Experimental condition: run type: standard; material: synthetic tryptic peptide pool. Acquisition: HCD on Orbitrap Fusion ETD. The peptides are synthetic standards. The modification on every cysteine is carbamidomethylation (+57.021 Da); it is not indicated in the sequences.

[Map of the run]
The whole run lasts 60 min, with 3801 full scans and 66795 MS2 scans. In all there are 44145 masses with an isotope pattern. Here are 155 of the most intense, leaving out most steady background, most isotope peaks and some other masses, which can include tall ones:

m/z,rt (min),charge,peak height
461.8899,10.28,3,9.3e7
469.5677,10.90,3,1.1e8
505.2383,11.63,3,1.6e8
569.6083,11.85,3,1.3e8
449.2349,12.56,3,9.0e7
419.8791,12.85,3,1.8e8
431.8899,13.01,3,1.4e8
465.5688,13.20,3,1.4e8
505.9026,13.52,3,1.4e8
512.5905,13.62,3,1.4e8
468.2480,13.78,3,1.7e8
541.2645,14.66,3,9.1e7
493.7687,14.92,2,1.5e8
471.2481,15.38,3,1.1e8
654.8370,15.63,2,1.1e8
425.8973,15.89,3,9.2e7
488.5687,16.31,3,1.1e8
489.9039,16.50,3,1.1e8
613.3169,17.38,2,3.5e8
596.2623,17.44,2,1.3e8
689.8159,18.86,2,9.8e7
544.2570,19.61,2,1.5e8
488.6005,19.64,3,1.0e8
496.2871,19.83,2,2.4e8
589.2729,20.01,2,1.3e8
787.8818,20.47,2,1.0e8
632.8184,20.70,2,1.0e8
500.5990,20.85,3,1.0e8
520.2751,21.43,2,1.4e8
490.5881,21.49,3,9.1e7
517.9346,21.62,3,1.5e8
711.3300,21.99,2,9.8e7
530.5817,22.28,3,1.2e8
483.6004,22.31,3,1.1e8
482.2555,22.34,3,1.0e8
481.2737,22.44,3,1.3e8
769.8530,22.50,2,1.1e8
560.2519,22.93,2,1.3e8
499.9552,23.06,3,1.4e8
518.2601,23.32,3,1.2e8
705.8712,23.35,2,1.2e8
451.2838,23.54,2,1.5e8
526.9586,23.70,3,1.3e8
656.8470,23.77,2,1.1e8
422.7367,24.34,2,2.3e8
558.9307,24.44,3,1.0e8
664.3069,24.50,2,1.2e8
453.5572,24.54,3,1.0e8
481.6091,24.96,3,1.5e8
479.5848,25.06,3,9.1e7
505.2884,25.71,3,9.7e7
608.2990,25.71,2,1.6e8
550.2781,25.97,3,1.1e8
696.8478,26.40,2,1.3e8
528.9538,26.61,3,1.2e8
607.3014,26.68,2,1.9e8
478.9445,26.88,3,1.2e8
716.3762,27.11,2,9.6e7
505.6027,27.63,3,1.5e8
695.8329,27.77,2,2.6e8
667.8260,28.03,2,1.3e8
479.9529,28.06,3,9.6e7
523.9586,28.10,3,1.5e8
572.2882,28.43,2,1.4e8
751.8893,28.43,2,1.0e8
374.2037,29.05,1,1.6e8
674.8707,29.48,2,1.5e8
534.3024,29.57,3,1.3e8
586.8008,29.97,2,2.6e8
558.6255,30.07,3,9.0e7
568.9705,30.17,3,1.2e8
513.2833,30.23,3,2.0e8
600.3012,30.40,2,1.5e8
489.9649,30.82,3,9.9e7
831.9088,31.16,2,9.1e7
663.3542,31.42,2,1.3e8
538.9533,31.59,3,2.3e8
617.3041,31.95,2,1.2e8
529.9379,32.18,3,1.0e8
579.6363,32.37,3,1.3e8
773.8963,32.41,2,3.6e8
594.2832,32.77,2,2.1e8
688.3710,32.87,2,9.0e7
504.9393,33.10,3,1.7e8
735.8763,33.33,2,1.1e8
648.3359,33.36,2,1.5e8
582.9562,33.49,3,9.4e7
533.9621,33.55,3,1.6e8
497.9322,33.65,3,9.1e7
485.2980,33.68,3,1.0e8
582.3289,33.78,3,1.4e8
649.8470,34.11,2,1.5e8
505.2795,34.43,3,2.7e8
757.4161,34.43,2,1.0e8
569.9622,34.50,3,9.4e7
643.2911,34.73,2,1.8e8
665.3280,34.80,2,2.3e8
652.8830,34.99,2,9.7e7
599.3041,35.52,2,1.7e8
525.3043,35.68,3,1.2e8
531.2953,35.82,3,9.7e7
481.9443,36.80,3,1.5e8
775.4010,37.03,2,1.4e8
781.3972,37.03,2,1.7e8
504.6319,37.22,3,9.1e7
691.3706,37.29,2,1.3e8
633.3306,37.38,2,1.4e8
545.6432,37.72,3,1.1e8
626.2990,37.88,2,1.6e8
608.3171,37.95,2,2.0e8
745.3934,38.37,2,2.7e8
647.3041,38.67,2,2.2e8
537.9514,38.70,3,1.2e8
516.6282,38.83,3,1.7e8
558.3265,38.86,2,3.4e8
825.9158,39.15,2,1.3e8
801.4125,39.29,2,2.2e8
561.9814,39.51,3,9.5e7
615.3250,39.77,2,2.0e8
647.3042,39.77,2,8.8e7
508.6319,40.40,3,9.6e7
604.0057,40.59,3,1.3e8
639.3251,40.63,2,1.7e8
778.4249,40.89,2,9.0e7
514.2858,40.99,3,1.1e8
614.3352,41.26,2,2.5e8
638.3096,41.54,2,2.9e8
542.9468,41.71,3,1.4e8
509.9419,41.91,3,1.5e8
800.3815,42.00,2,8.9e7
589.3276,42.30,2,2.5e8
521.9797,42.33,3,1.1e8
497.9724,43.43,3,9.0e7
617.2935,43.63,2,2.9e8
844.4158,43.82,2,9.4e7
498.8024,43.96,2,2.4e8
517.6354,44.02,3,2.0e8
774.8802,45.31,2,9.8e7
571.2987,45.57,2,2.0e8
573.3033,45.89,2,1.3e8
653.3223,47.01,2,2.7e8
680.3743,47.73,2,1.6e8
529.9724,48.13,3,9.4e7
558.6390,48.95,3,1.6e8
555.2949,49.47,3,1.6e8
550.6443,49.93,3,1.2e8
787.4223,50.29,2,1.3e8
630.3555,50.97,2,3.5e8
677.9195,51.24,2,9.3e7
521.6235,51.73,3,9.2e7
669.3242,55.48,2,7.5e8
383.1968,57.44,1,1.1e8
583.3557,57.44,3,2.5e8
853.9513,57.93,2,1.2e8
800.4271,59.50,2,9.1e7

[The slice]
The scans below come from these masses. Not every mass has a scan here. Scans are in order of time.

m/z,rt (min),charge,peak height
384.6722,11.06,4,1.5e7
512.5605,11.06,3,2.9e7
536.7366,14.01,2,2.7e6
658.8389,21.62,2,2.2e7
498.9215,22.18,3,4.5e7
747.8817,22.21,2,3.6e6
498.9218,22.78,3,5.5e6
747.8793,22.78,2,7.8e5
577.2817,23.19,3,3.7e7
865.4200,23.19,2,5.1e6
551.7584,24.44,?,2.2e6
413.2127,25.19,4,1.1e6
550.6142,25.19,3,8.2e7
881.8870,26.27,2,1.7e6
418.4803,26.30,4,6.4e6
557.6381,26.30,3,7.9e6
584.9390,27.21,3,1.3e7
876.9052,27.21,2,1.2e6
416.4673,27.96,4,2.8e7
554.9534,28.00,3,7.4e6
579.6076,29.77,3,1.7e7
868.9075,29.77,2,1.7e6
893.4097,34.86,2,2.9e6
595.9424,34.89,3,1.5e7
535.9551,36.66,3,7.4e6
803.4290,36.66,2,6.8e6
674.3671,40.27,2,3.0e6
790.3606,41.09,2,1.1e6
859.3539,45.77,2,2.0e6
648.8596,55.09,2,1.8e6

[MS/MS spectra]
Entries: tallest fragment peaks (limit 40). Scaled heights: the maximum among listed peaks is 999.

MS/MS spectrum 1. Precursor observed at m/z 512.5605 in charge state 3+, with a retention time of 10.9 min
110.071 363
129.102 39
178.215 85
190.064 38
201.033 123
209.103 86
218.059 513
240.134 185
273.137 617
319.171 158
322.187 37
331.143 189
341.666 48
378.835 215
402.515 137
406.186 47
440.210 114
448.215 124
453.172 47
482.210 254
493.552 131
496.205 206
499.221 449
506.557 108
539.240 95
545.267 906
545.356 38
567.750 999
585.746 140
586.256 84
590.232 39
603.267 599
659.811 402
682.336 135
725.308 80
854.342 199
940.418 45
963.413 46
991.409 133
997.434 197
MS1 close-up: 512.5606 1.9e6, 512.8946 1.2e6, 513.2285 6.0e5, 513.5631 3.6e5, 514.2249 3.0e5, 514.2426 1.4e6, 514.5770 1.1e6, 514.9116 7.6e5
Matched peaks:
319.171	y3+
448.215	y4+
545.267	y5+
273.137	y5++
341.666	y6++
406.186	y7++
940.418	y8+
997.434	y9+
499.221	y9++
567.750	y10++
603.267	y11++
402.515	y11+++
659.811	y12++
440.210	y12+++
493.552	y13+++
218.059	b2+
331.143	b3+
539.240	b5+
725.308	b7+
854.342	b8+
991.409	b9+
496.205	b9++
190.064	a2+
963.413	a9+
506.557	prec-H2O+++
209.103	AH internal
322.187	LAH internal
453.172	HGEE internal
110.071	immonium H
Candidate sequences:
#1 GCLAHGEEHPEGSR | 0.99

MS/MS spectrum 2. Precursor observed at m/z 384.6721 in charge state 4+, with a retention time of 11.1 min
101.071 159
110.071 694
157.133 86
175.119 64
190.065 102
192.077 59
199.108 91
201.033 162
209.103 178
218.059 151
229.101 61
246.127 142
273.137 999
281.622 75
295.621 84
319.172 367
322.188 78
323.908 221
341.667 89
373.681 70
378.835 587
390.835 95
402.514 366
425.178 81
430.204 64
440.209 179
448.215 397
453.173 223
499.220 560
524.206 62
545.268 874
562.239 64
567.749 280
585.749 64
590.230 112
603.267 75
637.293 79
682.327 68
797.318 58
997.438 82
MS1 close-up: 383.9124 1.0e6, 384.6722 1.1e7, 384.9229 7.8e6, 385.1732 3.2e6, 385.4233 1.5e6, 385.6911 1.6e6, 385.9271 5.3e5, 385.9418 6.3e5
The same neutral mass as scan 1, in a different charge state and at about the same time. The peaks in common include that scan's y5++, y6++, y9+, y9++, y10++, y11++, y11+++ and y12+++.
Matched peaks:
175.119	y1+
319.172	y3+
448.215	y4+
545.268	y5+
273.137	y5++
682.327	y6+
341.667	y6++
997.438	y9+
499.220	y9++
567.749	y10++
378.835	y10+++
603.267	y11++
402.514	y11+++
440.209	y12+++
218.059	b2+
430.204	y4-H2O+
190.065	a2+
209.103	AH internal
322.188	LAH internal
453.173	HGEE internal
110.071	immonium H
Candidate sequences:
#1 GCLAHGEEHPEGSR | 0.99

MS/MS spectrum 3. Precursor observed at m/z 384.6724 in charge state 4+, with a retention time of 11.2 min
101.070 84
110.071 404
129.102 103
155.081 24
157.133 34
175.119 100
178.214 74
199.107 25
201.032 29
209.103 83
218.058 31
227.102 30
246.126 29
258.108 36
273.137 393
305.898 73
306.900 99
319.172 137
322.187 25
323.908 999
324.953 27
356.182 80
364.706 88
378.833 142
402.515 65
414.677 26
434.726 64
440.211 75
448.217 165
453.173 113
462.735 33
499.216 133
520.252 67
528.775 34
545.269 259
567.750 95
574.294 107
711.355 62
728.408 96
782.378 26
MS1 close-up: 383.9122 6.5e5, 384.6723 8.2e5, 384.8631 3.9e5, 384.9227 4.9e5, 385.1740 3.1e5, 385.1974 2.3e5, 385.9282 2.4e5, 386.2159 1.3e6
The same neutral mass as scan 1, at another charge and at about the same time. Shared peaks include that scan's y3+, y4+, y5+, y5++, y9++, y10++, y11+++ and y12+++.
Matched peaks:
175.119	y1+
319.172	y3+
448.217	y4+
545.269	y5+
273.137	y5++
499.216	y9++
567.750	y10++
378.833	y10+++
402.515	y11+++
440.211	y12+++
218.058	b2+
199.107	PE-CO internal
209.103	AH internal
227.102	PE internal
322.187	LAH internal
453.173	HGEE internal
110.071	immonium H
Candidate sequences:
#1 GCLAHGEEHPEGSR | 0.99

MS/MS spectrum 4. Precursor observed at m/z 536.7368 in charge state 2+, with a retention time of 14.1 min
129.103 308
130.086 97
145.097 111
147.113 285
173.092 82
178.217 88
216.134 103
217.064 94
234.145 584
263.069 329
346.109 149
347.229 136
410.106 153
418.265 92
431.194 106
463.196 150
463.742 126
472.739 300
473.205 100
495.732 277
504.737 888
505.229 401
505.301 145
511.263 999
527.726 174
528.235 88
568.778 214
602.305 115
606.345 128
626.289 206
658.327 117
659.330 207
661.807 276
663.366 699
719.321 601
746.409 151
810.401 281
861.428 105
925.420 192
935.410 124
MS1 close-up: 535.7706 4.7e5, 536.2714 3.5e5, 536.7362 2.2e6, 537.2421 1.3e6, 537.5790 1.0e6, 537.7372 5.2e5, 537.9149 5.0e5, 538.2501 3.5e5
Matched peaks:
147.113	y1+
234.145	y2+
347.229	y3+
418.265	y4+
505.301	y5+
606.345	y6+
663.366	y7+
810.401	y8+
925.420	y9+
263.069	b2+
410.106	b3+
129.103	y1-H2O+
130.086	y1-NH3+
216.134	y2-H2O+
746.409	y8-CH4SO+
861.428	y9-CH4SO+
346.109	b3-CH4SO+
504.737	prec-CH4SO++
527.726	prec-H2O++
528.235	prec-H2O++ 13C
Candidate sequences:
#1 M[+15.9949]DM[+15.9949]GTSALSK | 0.99

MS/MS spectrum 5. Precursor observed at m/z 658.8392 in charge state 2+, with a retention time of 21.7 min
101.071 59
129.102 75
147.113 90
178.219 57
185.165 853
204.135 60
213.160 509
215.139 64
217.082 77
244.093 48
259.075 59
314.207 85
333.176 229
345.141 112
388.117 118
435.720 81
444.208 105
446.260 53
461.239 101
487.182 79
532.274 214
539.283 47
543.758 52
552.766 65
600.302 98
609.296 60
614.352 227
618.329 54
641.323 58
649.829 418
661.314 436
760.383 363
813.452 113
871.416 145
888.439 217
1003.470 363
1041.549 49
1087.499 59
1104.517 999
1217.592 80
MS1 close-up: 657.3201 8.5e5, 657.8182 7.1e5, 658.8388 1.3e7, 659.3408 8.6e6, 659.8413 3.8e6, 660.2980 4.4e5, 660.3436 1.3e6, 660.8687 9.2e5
Matched peaks:
147.113	y1+
333.176	y3+
461.239	y4+
532.274	y5+
661.314	y6+
760.383	y7+
888.439	y8+
1003.470	y9+
1104.517	y10+
552.766	y10++
1217.592	y11+
609.296	y11++
213.160	b2+
314.207	b3+
129.102	y1-H2O+
444.208	y4-NH3+
871.416	y8-NH3+
435.720	y8-H2O++
1087.499	y10-NH3+
543.758	y10-H2O++
600.302	y11-H2O++
539.283	b5-H2O+
185.165	a2+
649.829	prec-H2O++
215.139	LT internal
217.082	TD internal
244.093	DQ internal
345.141	TDQ internal
101.071	immonium Q
Candidate sequences:
#1 VLTDQVEAQGEK | 0.99

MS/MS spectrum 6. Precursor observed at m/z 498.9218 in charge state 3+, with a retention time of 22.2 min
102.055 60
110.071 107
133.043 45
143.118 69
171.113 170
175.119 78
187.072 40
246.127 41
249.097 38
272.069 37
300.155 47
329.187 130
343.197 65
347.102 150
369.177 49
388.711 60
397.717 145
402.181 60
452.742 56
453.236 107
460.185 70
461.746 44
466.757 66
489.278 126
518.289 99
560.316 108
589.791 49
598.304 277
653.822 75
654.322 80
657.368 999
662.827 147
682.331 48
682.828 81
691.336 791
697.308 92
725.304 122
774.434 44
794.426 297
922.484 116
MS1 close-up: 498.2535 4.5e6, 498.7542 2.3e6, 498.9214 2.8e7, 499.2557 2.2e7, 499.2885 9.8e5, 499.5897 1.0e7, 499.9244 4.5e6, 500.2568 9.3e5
Matched peaks:
175.119	y1+
489.278	y5+
560.316	y6+
657.368	y7+
329.187	y7++
794.426	y8+
397.717	y8++
922.484	y9+
461.746	y9++
518.289	y10++
598.304	y11++
662.827	y12++
691.336	y13++
171.113	b2+
300.155	b3+
460.185	b4+
388.711	y8-H2O++
452.742	y9-H2O++
453.236	y9-NH3++
589.791	y11-NH3++
653.822	y12-H2O++
682.331	y13-H2O++
682.828	y13-NH3++
143.118	a2+
187.072	GE internal
347.102	GEC internal
402.181	CLQ internal
102.055	immonium E
110.071	immonium H
133.043	immonium C(cam)
654.322	y12-H2O++ 13C
Candidate sequences:
#1 LGECLQHPASGAVR | 0.99

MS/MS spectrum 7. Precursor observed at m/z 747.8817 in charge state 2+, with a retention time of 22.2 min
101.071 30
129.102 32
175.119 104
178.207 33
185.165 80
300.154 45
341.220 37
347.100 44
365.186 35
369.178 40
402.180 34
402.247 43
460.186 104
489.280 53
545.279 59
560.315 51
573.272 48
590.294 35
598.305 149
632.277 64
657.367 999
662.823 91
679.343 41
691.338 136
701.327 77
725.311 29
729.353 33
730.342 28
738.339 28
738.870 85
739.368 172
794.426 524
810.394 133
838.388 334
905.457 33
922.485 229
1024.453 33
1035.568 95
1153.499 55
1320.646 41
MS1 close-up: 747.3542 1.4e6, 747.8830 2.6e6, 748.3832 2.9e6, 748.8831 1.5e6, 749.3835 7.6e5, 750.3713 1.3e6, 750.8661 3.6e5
The same neutral mass as scan 6, at another charge and at about the same time. The peaks in common include that scan's y5+, y6+, y7+, y8+, y9+, y11++, y12++ and y13++.
Matched peaks:
175.119	y1+
402.247	y4+
489.280	y5+
560.315	y6+
657.367	y7+
794.426	y8+
922.485	y9+
1035.568	y10+
598.305	y11++
662.823	y12++
691.338	y13++
300.154	b3+
460.186	b4+
573.272	b5+
701.327	b6+
838.388	b7+
1320.646	b13+
905.457	y9-NH3+
545.279	a5+
810.394	a7+
738.870	prec-H2O++
739.368	prec-NH3++
347.100	GEC internal
402.180	CLQ internal
101.071	immonium Q
Candidate sequences:
#1 LGECLQHPASGAVR | 0.99

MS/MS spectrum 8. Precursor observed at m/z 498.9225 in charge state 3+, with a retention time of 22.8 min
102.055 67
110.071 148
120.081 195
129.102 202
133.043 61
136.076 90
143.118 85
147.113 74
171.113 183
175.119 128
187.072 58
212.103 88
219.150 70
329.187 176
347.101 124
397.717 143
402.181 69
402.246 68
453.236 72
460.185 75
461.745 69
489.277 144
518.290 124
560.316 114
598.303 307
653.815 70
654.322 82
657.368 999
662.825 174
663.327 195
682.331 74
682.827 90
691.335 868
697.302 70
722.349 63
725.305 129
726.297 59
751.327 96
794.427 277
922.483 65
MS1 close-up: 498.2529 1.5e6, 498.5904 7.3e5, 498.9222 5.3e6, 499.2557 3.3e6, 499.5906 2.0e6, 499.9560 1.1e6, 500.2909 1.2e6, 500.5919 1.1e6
The same precursor as scan 6. Recurring here: that scan's y8+, y8++, y9+, y9++, y10++, y11++, y12++ and y13++.
Matched peaks:
175.119	y1+
402.246	y4+
489.277	y5+
560.316	y6+
657.368	y7+
329.187	y7++
794.427	y8+
397.717	y8++
922.483	y9+
461.745	y9++
518.290	y10++
598.303	y11++
662.825	y12++
691.335	y13++
171.113	b2+
460.185	b4+
453.236	y9-NH3++
653.815	y12-H2O++
682.331	y13-H2O++
682.827	y13-NH3++
143.118	a2+
187.072	GE internal
347.101	GEC internal
402.181	CLQ internal
102.055	immonium E
110.071	immonium H
133.043	immonium C(cam)
654.322	y12-H2O++ 13C
663.327	y12++ 13C
Candidate sequences:
#1 LGECLQHPASGAVR | 0.99

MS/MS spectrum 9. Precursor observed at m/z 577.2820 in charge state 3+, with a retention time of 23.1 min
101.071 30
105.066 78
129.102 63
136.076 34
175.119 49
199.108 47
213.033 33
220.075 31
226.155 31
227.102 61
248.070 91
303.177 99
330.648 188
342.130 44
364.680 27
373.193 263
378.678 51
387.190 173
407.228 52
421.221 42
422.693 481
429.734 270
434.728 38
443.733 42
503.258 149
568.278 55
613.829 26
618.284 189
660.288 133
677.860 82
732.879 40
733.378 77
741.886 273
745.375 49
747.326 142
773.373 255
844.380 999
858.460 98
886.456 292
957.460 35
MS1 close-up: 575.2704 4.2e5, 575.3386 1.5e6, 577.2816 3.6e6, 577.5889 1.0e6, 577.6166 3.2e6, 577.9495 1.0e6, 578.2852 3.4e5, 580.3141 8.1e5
Matched peaks:
175.119	y1+
303.177	y2+
503.258	y4+
618.284	y5+
747.326	y6+
844.380	y7+
422.693	y7++
957.460	y8+
613.829	y10++
677.860	y11++
741.886	y12++
248.070	b2+
660.288	b5+
330.648	b5++
773.373	b6+
387.190	b6++
886.456	b7+
443.733	b7++
732.879	y12-H2O++
733.378	y12-NH3++
378.678	b6-NH3++
434.728	b7-H2O++
220.075	a2+
745.375	a6+
858.460	a7+
199.108	PE-CO internal
227.102	PE internal
342.130	PED internal
101.071	immonium Q
Candidate sequences:
#1 SCQQRLLPEDAEQR | 0.99

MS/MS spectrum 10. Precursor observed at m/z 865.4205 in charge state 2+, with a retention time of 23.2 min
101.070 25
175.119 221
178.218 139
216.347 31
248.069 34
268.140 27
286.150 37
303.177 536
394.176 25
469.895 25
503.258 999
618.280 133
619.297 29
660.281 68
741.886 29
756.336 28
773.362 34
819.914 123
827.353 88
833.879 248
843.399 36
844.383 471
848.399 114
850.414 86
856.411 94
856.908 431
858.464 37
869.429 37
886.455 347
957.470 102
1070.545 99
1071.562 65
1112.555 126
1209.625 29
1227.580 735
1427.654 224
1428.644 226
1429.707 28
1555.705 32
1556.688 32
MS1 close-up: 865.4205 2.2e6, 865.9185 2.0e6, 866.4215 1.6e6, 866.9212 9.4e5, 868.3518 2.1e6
The same neutral mass as scan 9, at another charge and at about the same time. The peaks in common include scan 9's b7+, y1+, y2+, y4+, y5+, y7+, y8+ and y12++.
Matched peaks:
175.119	y1+
303.177	y2+
503.258	y4+
618.280	y5+
844.383	y7+
957.470	y8+
1070.545	y9+
741.886	y12++
248.069	b2+
660.281	b5+
773.362	b6+
886.455	b7+
1112.555	b9+
1227.580	b10+
1427.654	b12+
1555.705	b13+
286.150	y2-NH3+
827.353	y7-NH3+
1209.625	y10-NH3+
756.336	b6-NH3+
869.429	b7-NH3+
858.464	a7+
856.411	prec-H2O++
856.908	prec-NH3++
101.070	immonium Q
1071.562	y9+ 13C
1428.644	b12+ 13C
1556.688	b13+ 13C
Candidate sequences:
#1 SCQQRLLPEDAEQR | 0.99

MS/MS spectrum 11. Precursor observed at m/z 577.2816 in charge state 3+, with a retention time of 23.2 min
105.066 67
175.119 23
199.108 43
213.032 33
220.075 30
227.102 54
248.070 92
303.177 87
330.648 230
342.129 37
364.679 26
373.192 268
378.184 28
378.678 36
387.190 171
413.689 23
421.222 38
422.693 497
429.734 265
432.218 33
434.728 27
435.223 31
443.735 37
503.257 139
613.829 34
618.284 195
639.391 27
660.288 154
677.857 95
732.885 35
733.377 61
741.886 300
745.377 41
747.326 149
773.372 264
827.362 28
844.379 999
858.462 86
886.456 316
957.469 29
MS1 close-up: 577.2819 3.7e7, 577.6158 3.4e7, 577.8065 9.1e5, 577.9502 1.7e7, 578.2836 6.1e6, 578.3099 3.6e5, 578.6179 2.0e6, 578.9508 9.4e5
The same precursor as scan 9 and at about the same time. The peaks in common include scan 9's y5+, y6+, y7+, y7++, y8+, y10++, y11++ and y12++.
Matched peaks:
175.119	y1+
303.177	y2+
432.218	y3+
503.257	y4+
618.284	y5+
747.326	y6+
844.379	y7+
422.693	y7++
957.469	y8+
613.829	y10++
677.857	y11++
741.886	y12++
248.070	b2+
660.288	b5+
330.648	b5++
773.372	b6+
387.190	b6++
886.456	b7+
443.735	b7++
413.689	y7-H2O++
732.885	y12-H2O++
733.377	y12-NH3++
378.184	b6-H2O++
378.678	b6-NH3++
434.728	b7-H2O++
435.223	b7-NH3++
220.075	a2+
745.377	a6+
858.462	a7+
199.108	PE-CO internal
227.102	PE internal
342.129	PED internal
Candidate sequences:
#1 SCQQRLLPEDAEQR | 0.99

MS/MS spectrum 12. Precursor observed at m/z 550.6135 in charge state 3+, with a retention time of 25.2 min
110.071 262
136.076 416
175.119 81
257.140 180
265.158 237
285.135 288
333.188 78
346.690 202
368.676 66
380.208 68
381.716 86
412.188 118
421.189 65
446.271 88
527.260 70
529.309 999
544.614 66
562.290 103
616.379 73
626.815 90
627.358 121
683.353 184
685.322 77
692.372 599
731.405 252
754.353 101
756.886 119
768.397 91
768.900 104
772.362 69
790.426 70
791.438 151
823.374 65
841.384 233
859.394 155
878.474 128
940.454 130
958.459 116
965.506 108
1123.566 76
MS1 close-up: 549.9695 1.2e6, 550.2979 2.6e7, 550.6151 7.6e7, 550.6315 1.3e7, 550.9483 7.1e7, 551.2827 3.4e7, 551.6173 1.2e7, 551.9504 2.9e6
Matched peaks:
175.119	y1+
529.309	y4+
265.158	y4++
692.372	y5+
346.690	y5++
791.438	y6+
878.474	y7+
965.506	y8+
1123.566	y10+
562.290	y10++
626.815	y11++
683.353	y12++
756.886	y13++
285.135	b2+
527.260	b4+
772.362	b7+
859.394	b8+
958.459	b9+
380.208	b3-H2O+
754.353	b7-H2O+
841.384	b8-H2O+
940.454	b9-H2O+
257.140	a2+
544.614	prec-H2O+++
110.071	immonium H
136.076	immonium Y
Candidate sequences:
#1 HFLEGTSSVYPKER | 0.99

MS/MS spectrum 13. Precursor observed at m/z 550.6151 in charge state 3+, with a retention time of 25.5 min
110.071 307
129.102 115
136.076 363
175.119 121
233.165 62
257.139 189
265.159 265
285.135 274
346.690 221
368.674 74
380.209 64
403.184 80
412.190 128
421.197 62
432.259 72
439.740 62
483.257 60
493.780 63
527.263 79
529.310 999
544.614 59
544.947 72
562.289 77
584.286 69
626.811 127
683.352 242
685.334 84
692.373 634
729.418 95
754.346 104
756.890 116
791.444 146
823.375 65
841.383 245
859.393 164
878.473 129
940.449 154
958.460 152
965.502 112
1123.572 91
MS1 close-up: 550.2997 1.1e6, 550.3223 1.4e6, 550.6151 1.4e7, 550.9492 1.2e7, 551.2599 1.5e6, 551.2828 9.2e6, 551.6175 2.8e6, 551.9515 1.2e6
The same precursor as scan 12 and at about the same time. Recurring here: scan 12's y6+, y7+, y8+, y10+, y10++, y11++, y12++ and y13++.
Matched peaks:
175.119	y1+
432.259	y3+
529.310	y4+
265.159	y4++
692.373	y5+
346.690	y5++
791.444	y6+
878.473	y7+
439.740	y7++
965.502	y8+
483.257	y8++
1123.572	y10+
562.289	y10++
626.811	y11++
683.352	y12++
756.890	y13++
285.135	b2+
527.263	b4+
584.286	b5+
685.334	b6+
859.393	b8+
958.460	b9+
380.209	b3-H2O+
754.346	b7-H2O+
841.383	b8-H2O+
421.197	b8-H2O++
940.449	b9-H2O+
257.139	a2+
544.614	prec-H2O+++
544.947	prec-NH3+++
110.071	immonium H
136.076	immonium Y
Candidate sequences:
#1 HFLEGTSSVYPKER | 0.99

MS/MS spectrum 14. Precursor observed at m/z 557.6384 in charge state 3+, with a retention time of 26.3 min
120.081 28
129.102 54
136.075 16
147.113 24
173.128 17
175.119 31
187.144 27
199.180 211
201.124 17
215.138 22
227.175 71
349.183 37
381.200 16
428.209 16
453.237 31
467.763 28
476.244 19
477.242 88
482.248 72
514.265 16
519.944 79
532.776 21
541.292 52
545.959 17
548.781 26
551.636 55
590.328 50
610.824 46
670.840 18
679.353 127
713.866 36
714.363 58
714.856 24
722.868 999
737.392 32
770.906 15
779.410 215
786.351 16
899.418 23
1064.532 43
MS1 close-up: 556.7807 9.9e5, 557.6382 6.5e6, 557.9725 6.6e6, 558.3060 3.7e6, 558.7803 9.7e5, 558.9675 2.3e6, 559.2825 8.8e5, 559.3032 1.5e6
Matched peaks:
175.119	y1+
349.183	y3+
477.242	y4+
590.328	y5+
737.392	y6+
1064.532	y9+
532.776	y9++
610.824	y10++
679.353	y11++
453.237	y11+++
722.868	y12++
482.248	y12+++
779.410	y13++
519.944	y13+++
227.175	b2+
467.763	b8++
541.292	b9++
670.840	y11-NH3++
713.866	y12-H2O++
714.363	y12-NH3++
770.906	y13-NH3++
199.180	a2+
551.636	prec-H2O+++
173.128	LS-CO internal
201.124	LS internal
381.200	SHR internal
476.244	FLQS internal
120.081	immonium F
714.856	y12-NH3++ 13C
Candidate sequences:
#1 LLSHRPTEFLQSSR | 0.99

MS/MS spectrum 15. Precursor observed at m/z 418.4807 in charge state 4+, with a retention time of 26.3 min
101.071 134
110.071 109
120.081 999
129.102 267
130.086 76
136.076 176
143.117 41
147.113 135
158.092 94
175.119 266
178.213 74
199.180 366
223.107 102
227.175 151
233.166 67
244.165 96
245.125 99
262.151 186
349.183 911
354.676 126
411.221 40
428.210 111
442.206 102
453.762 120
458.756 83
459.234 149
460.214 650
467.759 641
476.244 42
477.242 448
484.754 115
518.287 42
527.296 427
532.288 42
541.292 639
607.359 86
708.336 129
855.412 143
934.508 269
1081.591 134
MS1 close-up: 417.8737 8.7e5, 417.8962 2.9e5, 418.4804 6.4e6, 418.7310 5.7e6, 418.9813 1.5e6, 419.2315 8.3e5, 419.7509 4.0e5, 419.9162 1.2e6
The same neutral mass as scan 14, in a different charge state and at about the same time. The peaks in common include that scan's b2+, b8++, b9++, y1+, y3+ and y4+.
Matched peaks:
175.119	y1+
262.151	y2+
349.183	y3+
477.242	y4+
227.175	b2+
607.359	b5+
934.508	b8+
467.759	b8++
1081.591	b9+
541.292	b9++
158.092	y1-NH3+
245.125	y2-NH3+
459.234	y4-H2O+
460.214	y4-NH3+
458.756	b8-H2O++
532.288	b9-H2O++
199.180	a2+
476.244	FLQS internal
101.071	immonium Q
110.071	immonium H
120.081	immonium F
Candidate sequences:
#1 LLSHRPTEFLQSSR | 0.99

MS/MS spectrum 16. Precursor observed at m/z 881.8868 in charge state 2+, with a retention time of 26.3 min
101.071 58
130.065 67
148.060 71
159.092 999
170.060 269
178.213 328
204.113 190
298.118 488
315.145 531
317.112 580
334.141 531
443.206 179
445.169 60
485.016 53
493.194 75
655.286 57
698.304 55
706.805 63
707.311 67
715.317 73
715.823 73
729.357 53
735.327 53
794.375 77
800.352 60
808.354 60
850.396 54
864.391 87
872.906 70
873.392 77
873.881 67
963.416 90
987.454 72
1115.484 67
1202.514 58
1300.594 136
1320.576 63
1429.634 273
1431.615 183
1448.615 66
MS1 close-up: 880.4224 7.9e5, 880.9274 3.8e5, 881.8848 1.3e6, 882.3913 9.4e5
Matched peaks:
148.060	y1+
334.141	y2+
963.416	y7+
1320.576	y10+
1448.615	y11+
315.145	b2+
443.206	b3+
800.352	b6+
1300.594	b10+
1429.634	b11+
715.317	b11++
808.354	b12++
445.169	y3-H2O+
1202.514	y9-NH3+
1431.615	y11-NH3+
715.823	y11-H2O++
298.118	b2-NH3+
655.286	b5-NH3+
706.805	b11-NH3++
872.906	prec-H2O++
873.392	prec-NH3++
101.071	immonium Q
159.092	immonium W
707.311	b11-NH3++ 13C
873.881	prec-NH3++ 13C
Candidate sequences:
#1 WQQTQQNKEEEWE | 0.99

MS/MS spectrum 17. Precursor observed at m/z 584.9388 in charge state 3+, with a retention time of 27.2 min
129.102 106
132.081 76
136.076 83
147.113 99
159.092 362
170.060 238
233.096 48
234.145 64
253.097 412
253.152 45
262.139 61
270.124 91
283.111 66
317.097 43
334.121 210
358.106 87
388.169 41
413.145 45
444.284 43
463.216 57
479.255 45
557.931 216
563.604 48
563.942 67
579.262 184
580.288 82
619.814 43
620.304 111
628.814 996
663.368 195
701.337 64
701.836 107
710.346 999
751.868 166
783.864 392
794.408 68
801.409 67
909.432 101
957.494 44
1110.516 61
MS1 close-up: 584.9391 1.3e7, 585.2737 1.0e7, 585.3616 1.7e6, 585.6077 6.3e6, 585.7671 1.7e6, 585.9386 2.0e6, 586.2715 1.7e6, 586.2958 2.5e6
Matched peaks:
147.113	y1+
262.139	y2+
463.216	y4+
801.409	y7+
479.255	y8++
580.288	y10++
628.814	y11++
710.346	y12++
783.864	y13++
334.121	b2+
129.102	y1-H2O+
619.814	y11-H2O++
620.304	y11-NH3++
701.337	y12-H2O++
701.836	y12-NH3++
751.868	y13-CH4SO++
270.124	b2-CH4SO+
563.604	prec-CH4SO+++
579.262	prec-NH3+++
136.076	immonium Y
159.092	immonium W
563.942	prec-CH4SO+++ 13C
Candidate sequences:
#1 WM[+15.9949]YPSDRPLQSNDK | 0.99

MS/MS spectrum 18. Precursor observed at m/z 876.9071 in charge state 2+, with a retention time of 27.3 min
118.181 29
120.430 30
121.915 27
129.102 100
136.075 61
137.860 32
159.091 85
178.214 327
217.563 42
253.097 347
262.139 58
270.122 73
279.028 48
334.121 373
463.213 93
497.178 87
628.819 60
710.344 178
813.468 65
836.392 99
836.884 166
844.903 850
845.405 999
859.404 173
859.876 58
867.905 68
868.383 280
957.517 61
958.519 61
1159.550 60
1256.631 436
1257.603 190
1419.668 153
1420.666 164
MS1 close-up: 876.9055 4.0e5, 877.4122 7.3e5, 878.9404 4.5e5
The same neutral mass as scan 17, in a different charge state and at about the same time. Recurring here: scan 17's b2+, y2+, y4+, y11++ and y12++.
Matched peaks:
262.139	y2+
463.213	y4+
957.517	y8+
1159.550	y10+
1256.631	y11+
628.819	y11++
1419.668	y12+
710.344	y12++
334.121	b2+
497.178	b3+
129.102	y1-H2O+
270.122	b2-CH4SO+
844.903	prec-CH4SO++
867.905	prec-H2O++
868.383	prec-NH3++
136.075	immonium Y
159.091	immonium W
845.405	prec-CH4SO++ 13C
958.519	y8+ 13C
1420.666	y12+ 13C
Candidate sequences:
#1 WM[+15.9949]YPSDRPLQSNDK | 0.90

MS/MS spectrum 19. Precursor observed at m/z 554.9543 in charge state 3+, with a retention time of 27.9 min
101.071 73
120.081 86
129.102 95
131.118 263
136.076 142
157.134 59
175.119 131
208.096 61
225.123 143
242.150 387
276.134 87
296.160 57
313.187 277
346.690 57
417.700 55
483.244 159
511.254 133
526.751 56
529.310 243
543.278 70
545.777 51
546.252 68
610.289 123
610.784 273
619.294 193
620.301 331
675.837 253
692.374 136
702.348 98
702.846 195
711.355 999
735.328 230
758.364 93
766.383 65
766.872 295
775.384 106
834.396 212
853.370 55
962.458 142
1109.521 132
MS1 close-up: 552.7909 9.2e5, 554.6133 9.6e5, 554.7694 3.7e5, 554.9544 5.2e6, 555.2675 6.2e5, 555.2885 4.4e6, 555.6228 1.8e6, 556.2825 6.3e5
Matched peaks:
175.119	y1+
483.244	y4+
620.301	y5+
735.328	y6+
834.396	y7+
417.700	y7++
962.458	y8+
1109.521	y9+
619.294	y10++
675.837	y11++
711.355	y12++
775.384	y13++
242.150	b2+
313.187	b3+
610.289	y10-H2O++
702.348	y12-H2O++
702.846	y12-NH3++
766.383	y13-H2O++
766.872	y13-NH3++
225.123	b2-NH3+
296.160	b3-NH3+
276.134	QF internal
101.071	immonium Q
120.081	immonium F
Candidate sequences:
#1 LQALQFQVDHGNHR | 0.99

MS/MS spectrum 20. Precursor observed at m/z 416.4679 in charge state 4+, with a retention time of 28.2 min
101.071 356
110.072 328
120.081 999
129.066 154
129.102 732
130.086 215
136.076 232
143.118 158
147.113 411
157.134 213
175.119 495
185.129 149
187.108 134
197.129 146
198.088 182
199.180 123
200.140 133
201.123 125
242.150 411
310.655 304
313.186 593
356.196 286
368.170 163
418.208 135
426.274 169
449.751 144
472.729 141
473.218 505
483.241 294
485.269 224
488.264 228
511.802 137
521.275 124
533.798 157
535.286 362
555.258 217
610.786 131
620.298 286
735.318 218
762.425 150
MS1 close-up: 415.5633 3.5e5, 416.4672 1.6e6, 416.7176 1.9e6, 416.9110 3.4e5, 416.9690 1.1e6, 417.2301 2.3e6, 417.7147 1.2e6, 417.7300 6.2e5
Same neutral mass as scan 19, at another charge and at about the same time. Shared peaks include that scan's b2+, b3+, y1+, y4+, y5+ and y6+.
Matched peaks:
175.119	y1+
483.241	y4+
620.298	y5+
310.655	y5++
735.318	y6+
368.170	y6++
555.258	y9++
242.150	b2+
313.186	b3+
426.274	b4+
472.729	y8-H2O++
473.218	y8-NH3++
157.134	AL-CO internal
185.129	AL internal
101.071	immonium Q
110.072	immonium H
120.081	immonium F
Candidate sequences:
#1 LQALQFQVDHGNHR | 0.99

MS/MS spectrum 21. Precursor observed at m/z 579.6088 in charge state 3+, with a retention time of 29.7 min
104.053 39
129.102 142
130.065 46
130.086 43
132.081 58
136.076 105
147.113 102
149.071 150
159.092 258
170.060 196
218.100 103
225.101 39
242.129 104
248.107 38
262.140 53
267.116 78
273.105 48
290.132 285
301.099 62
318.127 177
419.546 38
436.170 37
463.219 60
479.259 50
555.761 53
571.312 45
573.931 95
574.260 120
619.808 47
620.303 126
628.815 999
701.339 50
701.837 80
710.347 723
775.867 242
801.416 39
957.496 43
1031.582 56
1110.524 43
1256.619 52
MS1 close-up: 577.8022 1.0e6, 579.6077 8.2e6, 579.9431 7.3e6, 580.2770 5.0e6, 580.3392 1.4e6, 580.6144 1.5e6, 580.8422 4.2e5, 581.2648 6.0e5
Compared with scan 17, this peptide measures about 15.99 Da lighter. Shared peaks include that scan's y1+, y2+, y4+, y7+, y8++, y11++ and y12++. Shifted by that mass, divided by the ion's charge: that scan's b2+ to 318.127, y13++ to 775.867.
Matched peaks:
147.113	y1+
262.140	y2+
463.219	y4+
801.416	y7+
479.259	y8++
1256.619	y11+
628.815	y11++
419.546	y11+++
710.347	y12++
775.867	y13++
318.127	b2+
129.102	y1-H2O+
130.086	y1-NH3+
619.808	y11-H2O++
620.303	y11-NH3++
701.339	y12-H2O++
701.837	y12-NH3++
290.132	a2+
573.931	prec-NH3+++
104.053	immonium M
136.076	immonium Y
159.092	immonium W
574.260	prec-NH3+++ 13C
Candidate sequences:
#1 WMYPSDRPLQSNDK | 0.99

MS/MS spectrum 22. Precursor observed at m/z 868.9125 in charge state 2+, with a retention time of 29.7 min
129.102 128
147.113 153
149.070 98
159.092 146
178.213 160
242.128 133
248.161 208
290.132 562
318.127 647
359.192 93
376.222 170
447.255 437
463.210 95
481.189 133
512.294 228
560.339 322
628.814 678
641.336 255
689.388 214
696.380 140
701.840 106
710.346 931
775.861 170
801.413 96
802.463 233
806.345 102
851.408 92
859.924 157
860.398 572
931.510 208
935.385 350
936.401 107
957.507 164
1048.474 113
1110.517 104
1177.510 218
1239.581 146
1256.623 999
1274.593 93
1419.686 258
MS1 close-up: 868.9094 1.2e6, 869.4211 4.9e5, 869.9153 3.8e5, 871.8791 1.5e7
The same neutral mass as scan 21, at another charge and at about the same time. Shared peaks include scan 21's b2+, y1+, y4+, y7+, y11+, y11++, y12++ and y13++.
Matched peaks:
147.113	y1+
463.210	y4+
801.413	y7+
957.507	y8+
1256.623	y11+
628.814	y11++
1419.686	y12+
710.346	y12++
775.861	y13++
318.127	b2+
481.189	b3+
936.401	b7+
1274.593	b10+
129.102	y1-H2O+
701.840	y12-NH3++
290.132	a2+
860.398	prec-NH3++
159.092	immonium W
Candidate sequences:
#1 WMYPSDRPLQSNDK | 0.90

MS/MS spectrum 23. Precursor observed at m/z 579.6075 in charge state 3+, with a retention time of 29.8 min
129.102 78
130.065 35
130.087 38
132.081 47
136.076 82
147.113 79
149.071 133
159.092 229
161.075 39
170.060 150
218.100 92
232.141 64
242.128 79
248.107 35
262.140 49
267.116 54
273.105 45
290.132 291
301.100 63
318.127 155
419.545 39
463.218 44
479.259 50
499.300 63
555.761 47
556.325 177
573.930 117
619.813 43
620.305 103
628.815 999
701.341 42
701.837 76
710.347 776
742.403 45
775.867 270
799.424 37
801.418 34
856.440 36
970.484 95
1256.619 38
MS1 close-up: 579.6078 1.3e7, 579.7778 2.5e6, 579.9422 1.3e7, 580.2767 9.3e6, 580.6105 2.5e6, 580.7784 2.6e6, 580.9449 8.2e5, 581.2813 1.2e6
Same precursor as scan 21 and at about the same time. The peaks in common include scan 21's y2+, y4+, y8++, y11+, y11++, y11+++, y12++ and y13++.
Matched peaks:
147.113	y1+
262.140	y2+
463.218	y4+
479.259	y8++
1256.619	y11+
628.815	y11++
419.545	y11+++
710.347	y12++
775.867	y13++
318.127	b2+
129.102	y1-H2O+
130.087	y1-NH3+
619.813	y11-H2O++
620.305	y11-NH3++
701.341	y12-H2O++
701.837	y12-NH3++
290.132	a2+
573.930	prec-NH3+++
136.076	immonium Y
159.092	immonium W
Candidate sequences:
#1 WMYPSDRPLQSNDK | 0.99

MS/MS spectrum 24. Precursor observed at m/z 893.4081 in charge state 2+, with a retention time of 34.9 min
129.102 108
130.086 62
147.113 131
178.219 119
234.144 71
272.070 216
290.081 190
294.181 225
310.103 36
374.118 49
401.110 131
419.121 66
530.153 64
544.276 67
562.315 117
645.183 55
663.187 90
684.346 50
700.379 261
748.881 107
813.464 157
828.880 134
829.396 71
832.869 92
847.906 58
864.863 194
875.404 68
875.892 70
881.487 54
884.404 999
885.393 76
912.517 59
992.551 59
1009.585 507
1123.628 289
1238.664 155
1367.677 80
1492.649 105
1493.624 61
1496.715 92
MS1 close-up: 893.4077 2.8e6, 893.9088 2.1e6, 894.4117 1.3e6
Matched peaks:
147.113	y1+
294.181	y2+
544.276	y4+
700.379	y5+
813.464	y6+
912.517	y7+
1009.585	y8+
1123.628	y9+
562.315	y9++
1238.664	y10+
1367.677	y11+
684.346	y11++
1496.715	y12+
748.881	y12++
828.880	y13++
290.081	b2+
419.121	b3+
663.187	b5+
1492.649	b12+
129.102	y1-H2O+
130.086	y1-NH3+
992.551	y8-NH3+
272.070	b2-H2O+
401.110	b3-H2O+
530.153	b4-H2O+
645.183	b5-H2O+
884.404	prec-H2O++
374.118	EED internal
Candidate sequences:
#1 ECEEDNPVIRSYFK | 0.99

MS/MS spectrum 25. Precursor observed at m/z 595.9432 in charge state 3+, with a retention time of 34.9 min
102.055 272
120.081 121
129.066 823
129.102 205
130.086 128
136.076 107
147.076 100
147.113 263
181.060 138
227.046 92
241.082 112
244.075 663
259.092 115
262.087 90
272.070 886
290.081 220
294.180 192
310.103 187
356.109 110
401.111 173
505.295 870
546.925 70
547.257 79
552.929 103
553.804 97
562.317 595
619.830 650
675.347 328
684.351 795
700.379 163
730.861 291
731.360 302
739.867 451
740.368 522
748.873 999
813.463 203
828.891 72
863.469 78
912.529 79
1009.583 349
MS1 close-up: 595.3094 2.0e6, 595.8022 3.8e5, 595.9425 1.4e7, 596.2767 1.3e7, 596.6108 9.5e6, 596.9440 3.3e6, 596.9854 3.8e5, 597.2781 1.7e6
Same neutral mass as scan 24, at another charge and at about the same time. Recurring here: that scan's y5+, y6+, y7+, y8+, y9++, y11++, y12++ and y13++.
Matched peaks:
147.113	y1+
294.180	y2+
700.379	y5+
813.463	y6+
912.529	y7+
1009.583	y8+
505.295	y8++
562.317	y9++
619.830	y10++
684.351	y11++
748.873	y12++
828.891	y13++
552.929	y13+++
290.081	b2+
129.102	y1-H2O+
130.086	y1-NH3+
553.804	y9-NH3++
675.347	y11-H2O++
739.867	y12-H2O++
272.070	b2-H2O+
401.111	b3-H2O+
102.055	a1+
262.087	a2+
241.082	EE-H2O internal
259.092	EE internal
120.081	immonium F
136.076	immonium Y
740.368	y12-H2O++ 13C
Candidate sequences:
#1 ECEEDNPVIRSYFK | 0.99

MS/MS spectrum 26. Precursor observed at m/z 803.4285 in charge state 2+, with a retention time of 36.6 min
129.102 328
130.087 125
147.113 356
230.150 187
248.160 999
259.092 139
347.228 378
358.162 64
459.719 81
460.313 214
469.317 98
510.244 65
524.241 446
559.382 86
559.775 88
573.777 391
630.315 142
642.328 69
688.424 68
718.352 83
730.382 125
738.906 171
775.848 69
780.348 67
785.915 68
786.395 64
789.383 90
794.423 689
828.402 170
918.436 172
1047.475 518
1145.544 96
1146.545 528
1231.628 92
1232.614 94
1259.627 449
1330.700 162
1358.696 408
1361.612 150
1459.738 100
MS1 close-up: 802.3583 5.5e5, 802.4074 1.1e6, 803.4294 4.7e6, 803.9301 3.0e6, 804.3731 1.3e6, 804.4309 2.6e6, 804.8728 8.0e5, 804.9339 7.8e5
Matched peaks:
147.113	y1+
248.160	y2+
347.228	y3+
460.313	y4+
559.382	y5+
688.424	y6+
738.906	y13++
718.352	b6+
789.383	b7+
918.436	b8+
459.719	b8++
1047.475	b9+
524.241	b9++
1146.545	b10+
573.777	b10++
1259.627	b11+
630.315	b11++
1358.696	b12+
1459.738	b13+
730.382	b13++
129.102	y1-H2O+
130.087	y1-NH3+
230.150	y2-H2O+
1231.628	a11+
1330.700	a12+
794.423	prec-H2O++
259.092	EE internal
358.162	EEV internal
1232.614	a11+ 13C
Candidate sequences:
#1 EREVGFAEEVLVTK | 0.98

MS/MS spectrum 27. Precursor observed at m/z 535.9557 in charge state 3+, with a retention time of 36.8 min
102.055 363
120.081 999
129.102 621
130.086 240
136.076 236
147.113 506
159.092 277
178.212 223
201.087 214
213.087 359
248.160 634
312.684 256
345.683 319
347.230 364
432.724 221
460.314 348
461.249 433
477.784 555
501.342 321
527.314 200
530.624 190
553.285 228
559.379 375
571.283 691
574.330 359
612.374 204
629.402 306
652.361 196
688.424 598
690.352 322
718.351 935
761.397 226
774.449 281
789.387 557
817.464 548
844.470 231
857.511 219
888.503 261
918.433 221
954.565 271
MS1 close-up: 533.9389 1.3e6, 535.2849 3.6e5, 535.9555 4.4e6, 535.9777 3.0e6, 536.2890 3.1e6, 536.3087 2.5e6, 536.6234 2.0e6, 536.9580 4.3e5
Same neutral mass as scan 26, at another charge and at about the same time. Shared peaks include that scan's b7+, b8+, y1+, y2+, y3+, y4+, y5+ and y6+.
Matched peaks:
147.113	y1+
248.160	y2+
347.230	y3+
460.314	y4+
559.379	y5+
688.424	y6+
817.464	y7+
888.503	y8+
571.283	b5+
718.351	b6+
789.387	b7+
918.433	b8+
129.102	y1-H2O+
130.086	y1-NH3+
102.055	a1+
690.352	a6+
761.397	a7+
201.087	AE internal
120.081	immonium F
Candidate sequences:
#1 EREVGFAEEVLVTK | 0.99

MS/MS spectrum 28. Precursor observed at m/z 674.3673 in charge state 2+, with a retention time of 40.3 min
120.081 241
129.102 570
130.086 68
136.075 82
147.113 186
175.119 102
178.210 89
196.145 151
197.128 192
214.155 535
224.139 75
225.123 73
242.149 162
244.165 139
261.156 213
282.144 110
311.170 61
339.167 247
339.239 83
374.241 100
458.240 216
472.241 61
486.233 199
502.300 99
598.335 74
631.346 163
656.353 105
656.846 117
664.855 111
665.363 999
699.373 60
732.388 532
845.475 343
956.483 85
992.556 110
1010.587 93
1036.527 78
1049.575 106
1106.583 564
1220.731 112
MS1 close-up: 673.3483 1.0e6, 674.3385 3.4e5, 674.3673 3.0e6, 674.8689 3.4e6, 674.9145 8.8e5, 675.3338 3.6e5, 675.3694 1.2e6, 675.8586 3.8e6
Matched peaks:
147.113	y1+
261.156	y2+
374.241	y3+
502.300	y4+
631.346	y5+
732.388	y6+
845.475	y7+
992.556	y8+
1049.575	y9+
1106.583	y10+
242.149	b2+
129.102	y1-H2O+
130.086	y1-NH3+
224.139	b2-H2O+
225.123	b2-NH3+
282.144	b3-NH3+
339.167	b4-NH3+
486.233	b5-NH3+
598.335	b6-H2O+
699.373	b7-H2O+
956.483	b9-H2O+
214.155	a2+
665.363	prec-H2O++
472.241	LTEQ internal
120.081	immonium F
Candidate sequences:
#1 QIGGFLTEQLNK | 0.99

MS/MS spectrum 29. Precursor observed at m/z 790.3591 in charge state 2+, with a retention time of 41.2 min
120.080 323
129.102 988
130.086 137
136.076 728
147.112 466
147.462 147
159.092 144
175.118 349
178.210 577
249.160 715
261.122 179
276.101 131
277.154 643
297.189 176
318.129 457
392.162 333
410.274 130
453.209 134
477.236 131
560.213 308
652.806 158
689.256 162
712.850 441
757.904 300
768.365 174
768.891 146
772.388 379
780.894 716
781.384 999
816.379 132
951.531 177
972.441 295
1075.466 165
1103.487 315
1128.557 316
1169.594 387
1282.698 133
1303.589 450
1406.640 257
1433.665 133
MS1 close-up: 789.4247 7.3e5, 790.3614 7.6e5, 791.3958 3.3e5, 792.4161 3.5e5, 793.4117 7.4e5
Matched peaks:
560.213	y4+
689.256	y5+
972.441	y8+
1103.487	y9+
277.154	b2+
477.236	b4+
652.806	b11++
249.160	a2+
136.076	immonium Y
Candidate sequences:
#1 YLEAMAVIEHM[+15.9949]QE | 0.99

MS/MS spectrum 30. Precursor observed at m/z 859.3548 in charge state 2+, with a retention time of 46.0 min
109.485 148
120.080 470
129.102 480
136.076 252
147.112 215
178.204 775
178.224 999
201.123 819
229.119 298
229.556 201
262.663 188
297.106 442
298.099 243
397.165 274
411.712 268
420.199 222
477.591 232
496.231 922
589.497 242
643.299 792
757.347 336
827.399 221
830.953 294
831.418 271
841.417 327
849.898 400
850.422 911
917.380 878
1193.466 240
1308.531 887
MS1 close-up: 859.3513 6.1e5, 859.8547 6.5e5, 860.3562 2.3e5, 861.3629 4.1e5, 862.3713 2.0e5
Matched peaks:
297.106	y2+
298.099	b2+
397.165	b3+
496.231	b4+
643.299	b5+
757.347	b6+
917.380	b7+
1193.466	b9+
1308.531	b10+
201.123	DL-CO internal
229.119	DL internal
120.080	immonium F
136.076	immonium Y
Candidate sequences:
#1 HCVVFNCFEDLDY | 0.99

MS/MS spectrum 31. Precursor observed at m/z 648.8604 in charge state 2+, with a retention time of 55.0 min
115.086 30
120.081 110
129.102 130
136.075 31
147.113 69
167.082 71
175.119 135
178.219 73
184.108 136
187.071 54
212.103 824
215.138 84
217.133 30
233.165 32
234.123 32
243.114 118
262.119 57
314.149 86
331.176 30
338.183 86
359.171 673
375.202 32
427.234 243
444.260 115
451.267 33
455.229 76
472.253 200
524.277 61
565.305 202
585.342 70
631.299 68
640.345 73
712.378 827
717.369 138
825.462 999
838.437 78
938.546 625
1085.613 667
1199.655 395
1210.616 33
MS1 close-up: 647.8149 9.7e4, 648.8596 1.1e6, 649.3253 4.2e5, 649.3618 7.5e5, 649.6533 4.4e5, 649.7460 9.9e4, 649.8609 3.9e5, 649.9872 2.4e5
Matched peaks:
175.119	y1+
338.183	y2+
451.267	y3+
565.305	y4+
712.378	y5+
825.462	y6+
938.546	y7+
1085.613	y8+
1199.655	y9+
212.103	b2+
359.171	b3+
472.253	b4+
585.342	b5+
455.229	b4-NH3+
184.108	a2+
331.176	a3+
444.260	a4+
640.345	prec-NH3++
234.123	NF-CO internal
262.119	NF internal
375.202	NFL internal
120.081	immonium F
136.075	immonium Y
Candidate sequences:
#1 PNFLLFNLYR | 0.99

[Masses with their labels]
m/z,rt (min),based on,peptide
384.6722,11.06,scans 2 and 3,GCLAHGEEHPEGSR
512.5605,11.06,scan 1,GCLAHGEEHPEGSR
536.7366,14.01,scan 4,M[+15.9949]DM[+15.9949]GTSALSK
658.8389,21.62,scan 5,VLTDQVEAQGEK
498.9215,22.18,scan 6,LGECLQHPASGAVR
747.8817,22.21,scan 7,LGECLQHPASGAVR
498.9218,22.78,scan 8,LGECLQHPASGAVR
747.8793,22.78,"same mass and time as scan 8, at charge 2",LGECLQHPASGAVR
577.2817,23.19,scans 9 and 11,SCQQRLLPEDAEQR
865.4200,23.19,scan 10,SCQQRLLPEDAEQR
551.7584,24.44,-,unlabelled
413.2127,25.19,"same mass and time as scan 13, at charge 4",HFLEGTSSVYPKER
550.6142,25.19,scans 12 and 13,HFLEGTSSVYPKER
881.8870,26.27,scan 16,WQQTQQNKEEEWE
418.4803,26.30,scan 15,LLSHRPTEFLQSSR
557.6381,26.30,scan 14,LLSHRPTEFLQSSR
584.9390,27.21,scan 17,WM[+15.9949]YPSDRPLQSNDK
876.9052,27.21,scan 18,WM[+15.9949]YPSDRPLQSNDK
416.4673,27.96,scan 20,LQALQFQVDHGNHR
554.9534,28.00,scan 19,LQALQFQVDHGNHR
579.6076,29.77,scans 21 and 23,WMYPSDRPLQSNDK
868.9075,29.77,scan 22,WMYPSDRPLQSNDK
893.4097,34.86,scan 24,ECEEDNPVIRSYFK
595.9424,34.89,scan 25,ECEEDNPVIRSYFK
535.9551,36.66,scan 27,EREVGFAEEVLVTK
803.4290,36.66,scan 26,EREVGFAEEVLVTK
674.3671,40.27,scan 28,QIGGFLTEQLNK
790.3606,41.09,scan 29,YLEAMAVIEHM[+15.9949]QE
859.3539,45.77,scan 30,HCVVFNCFEDLDY
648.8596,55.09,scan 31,PNFLLFNLYR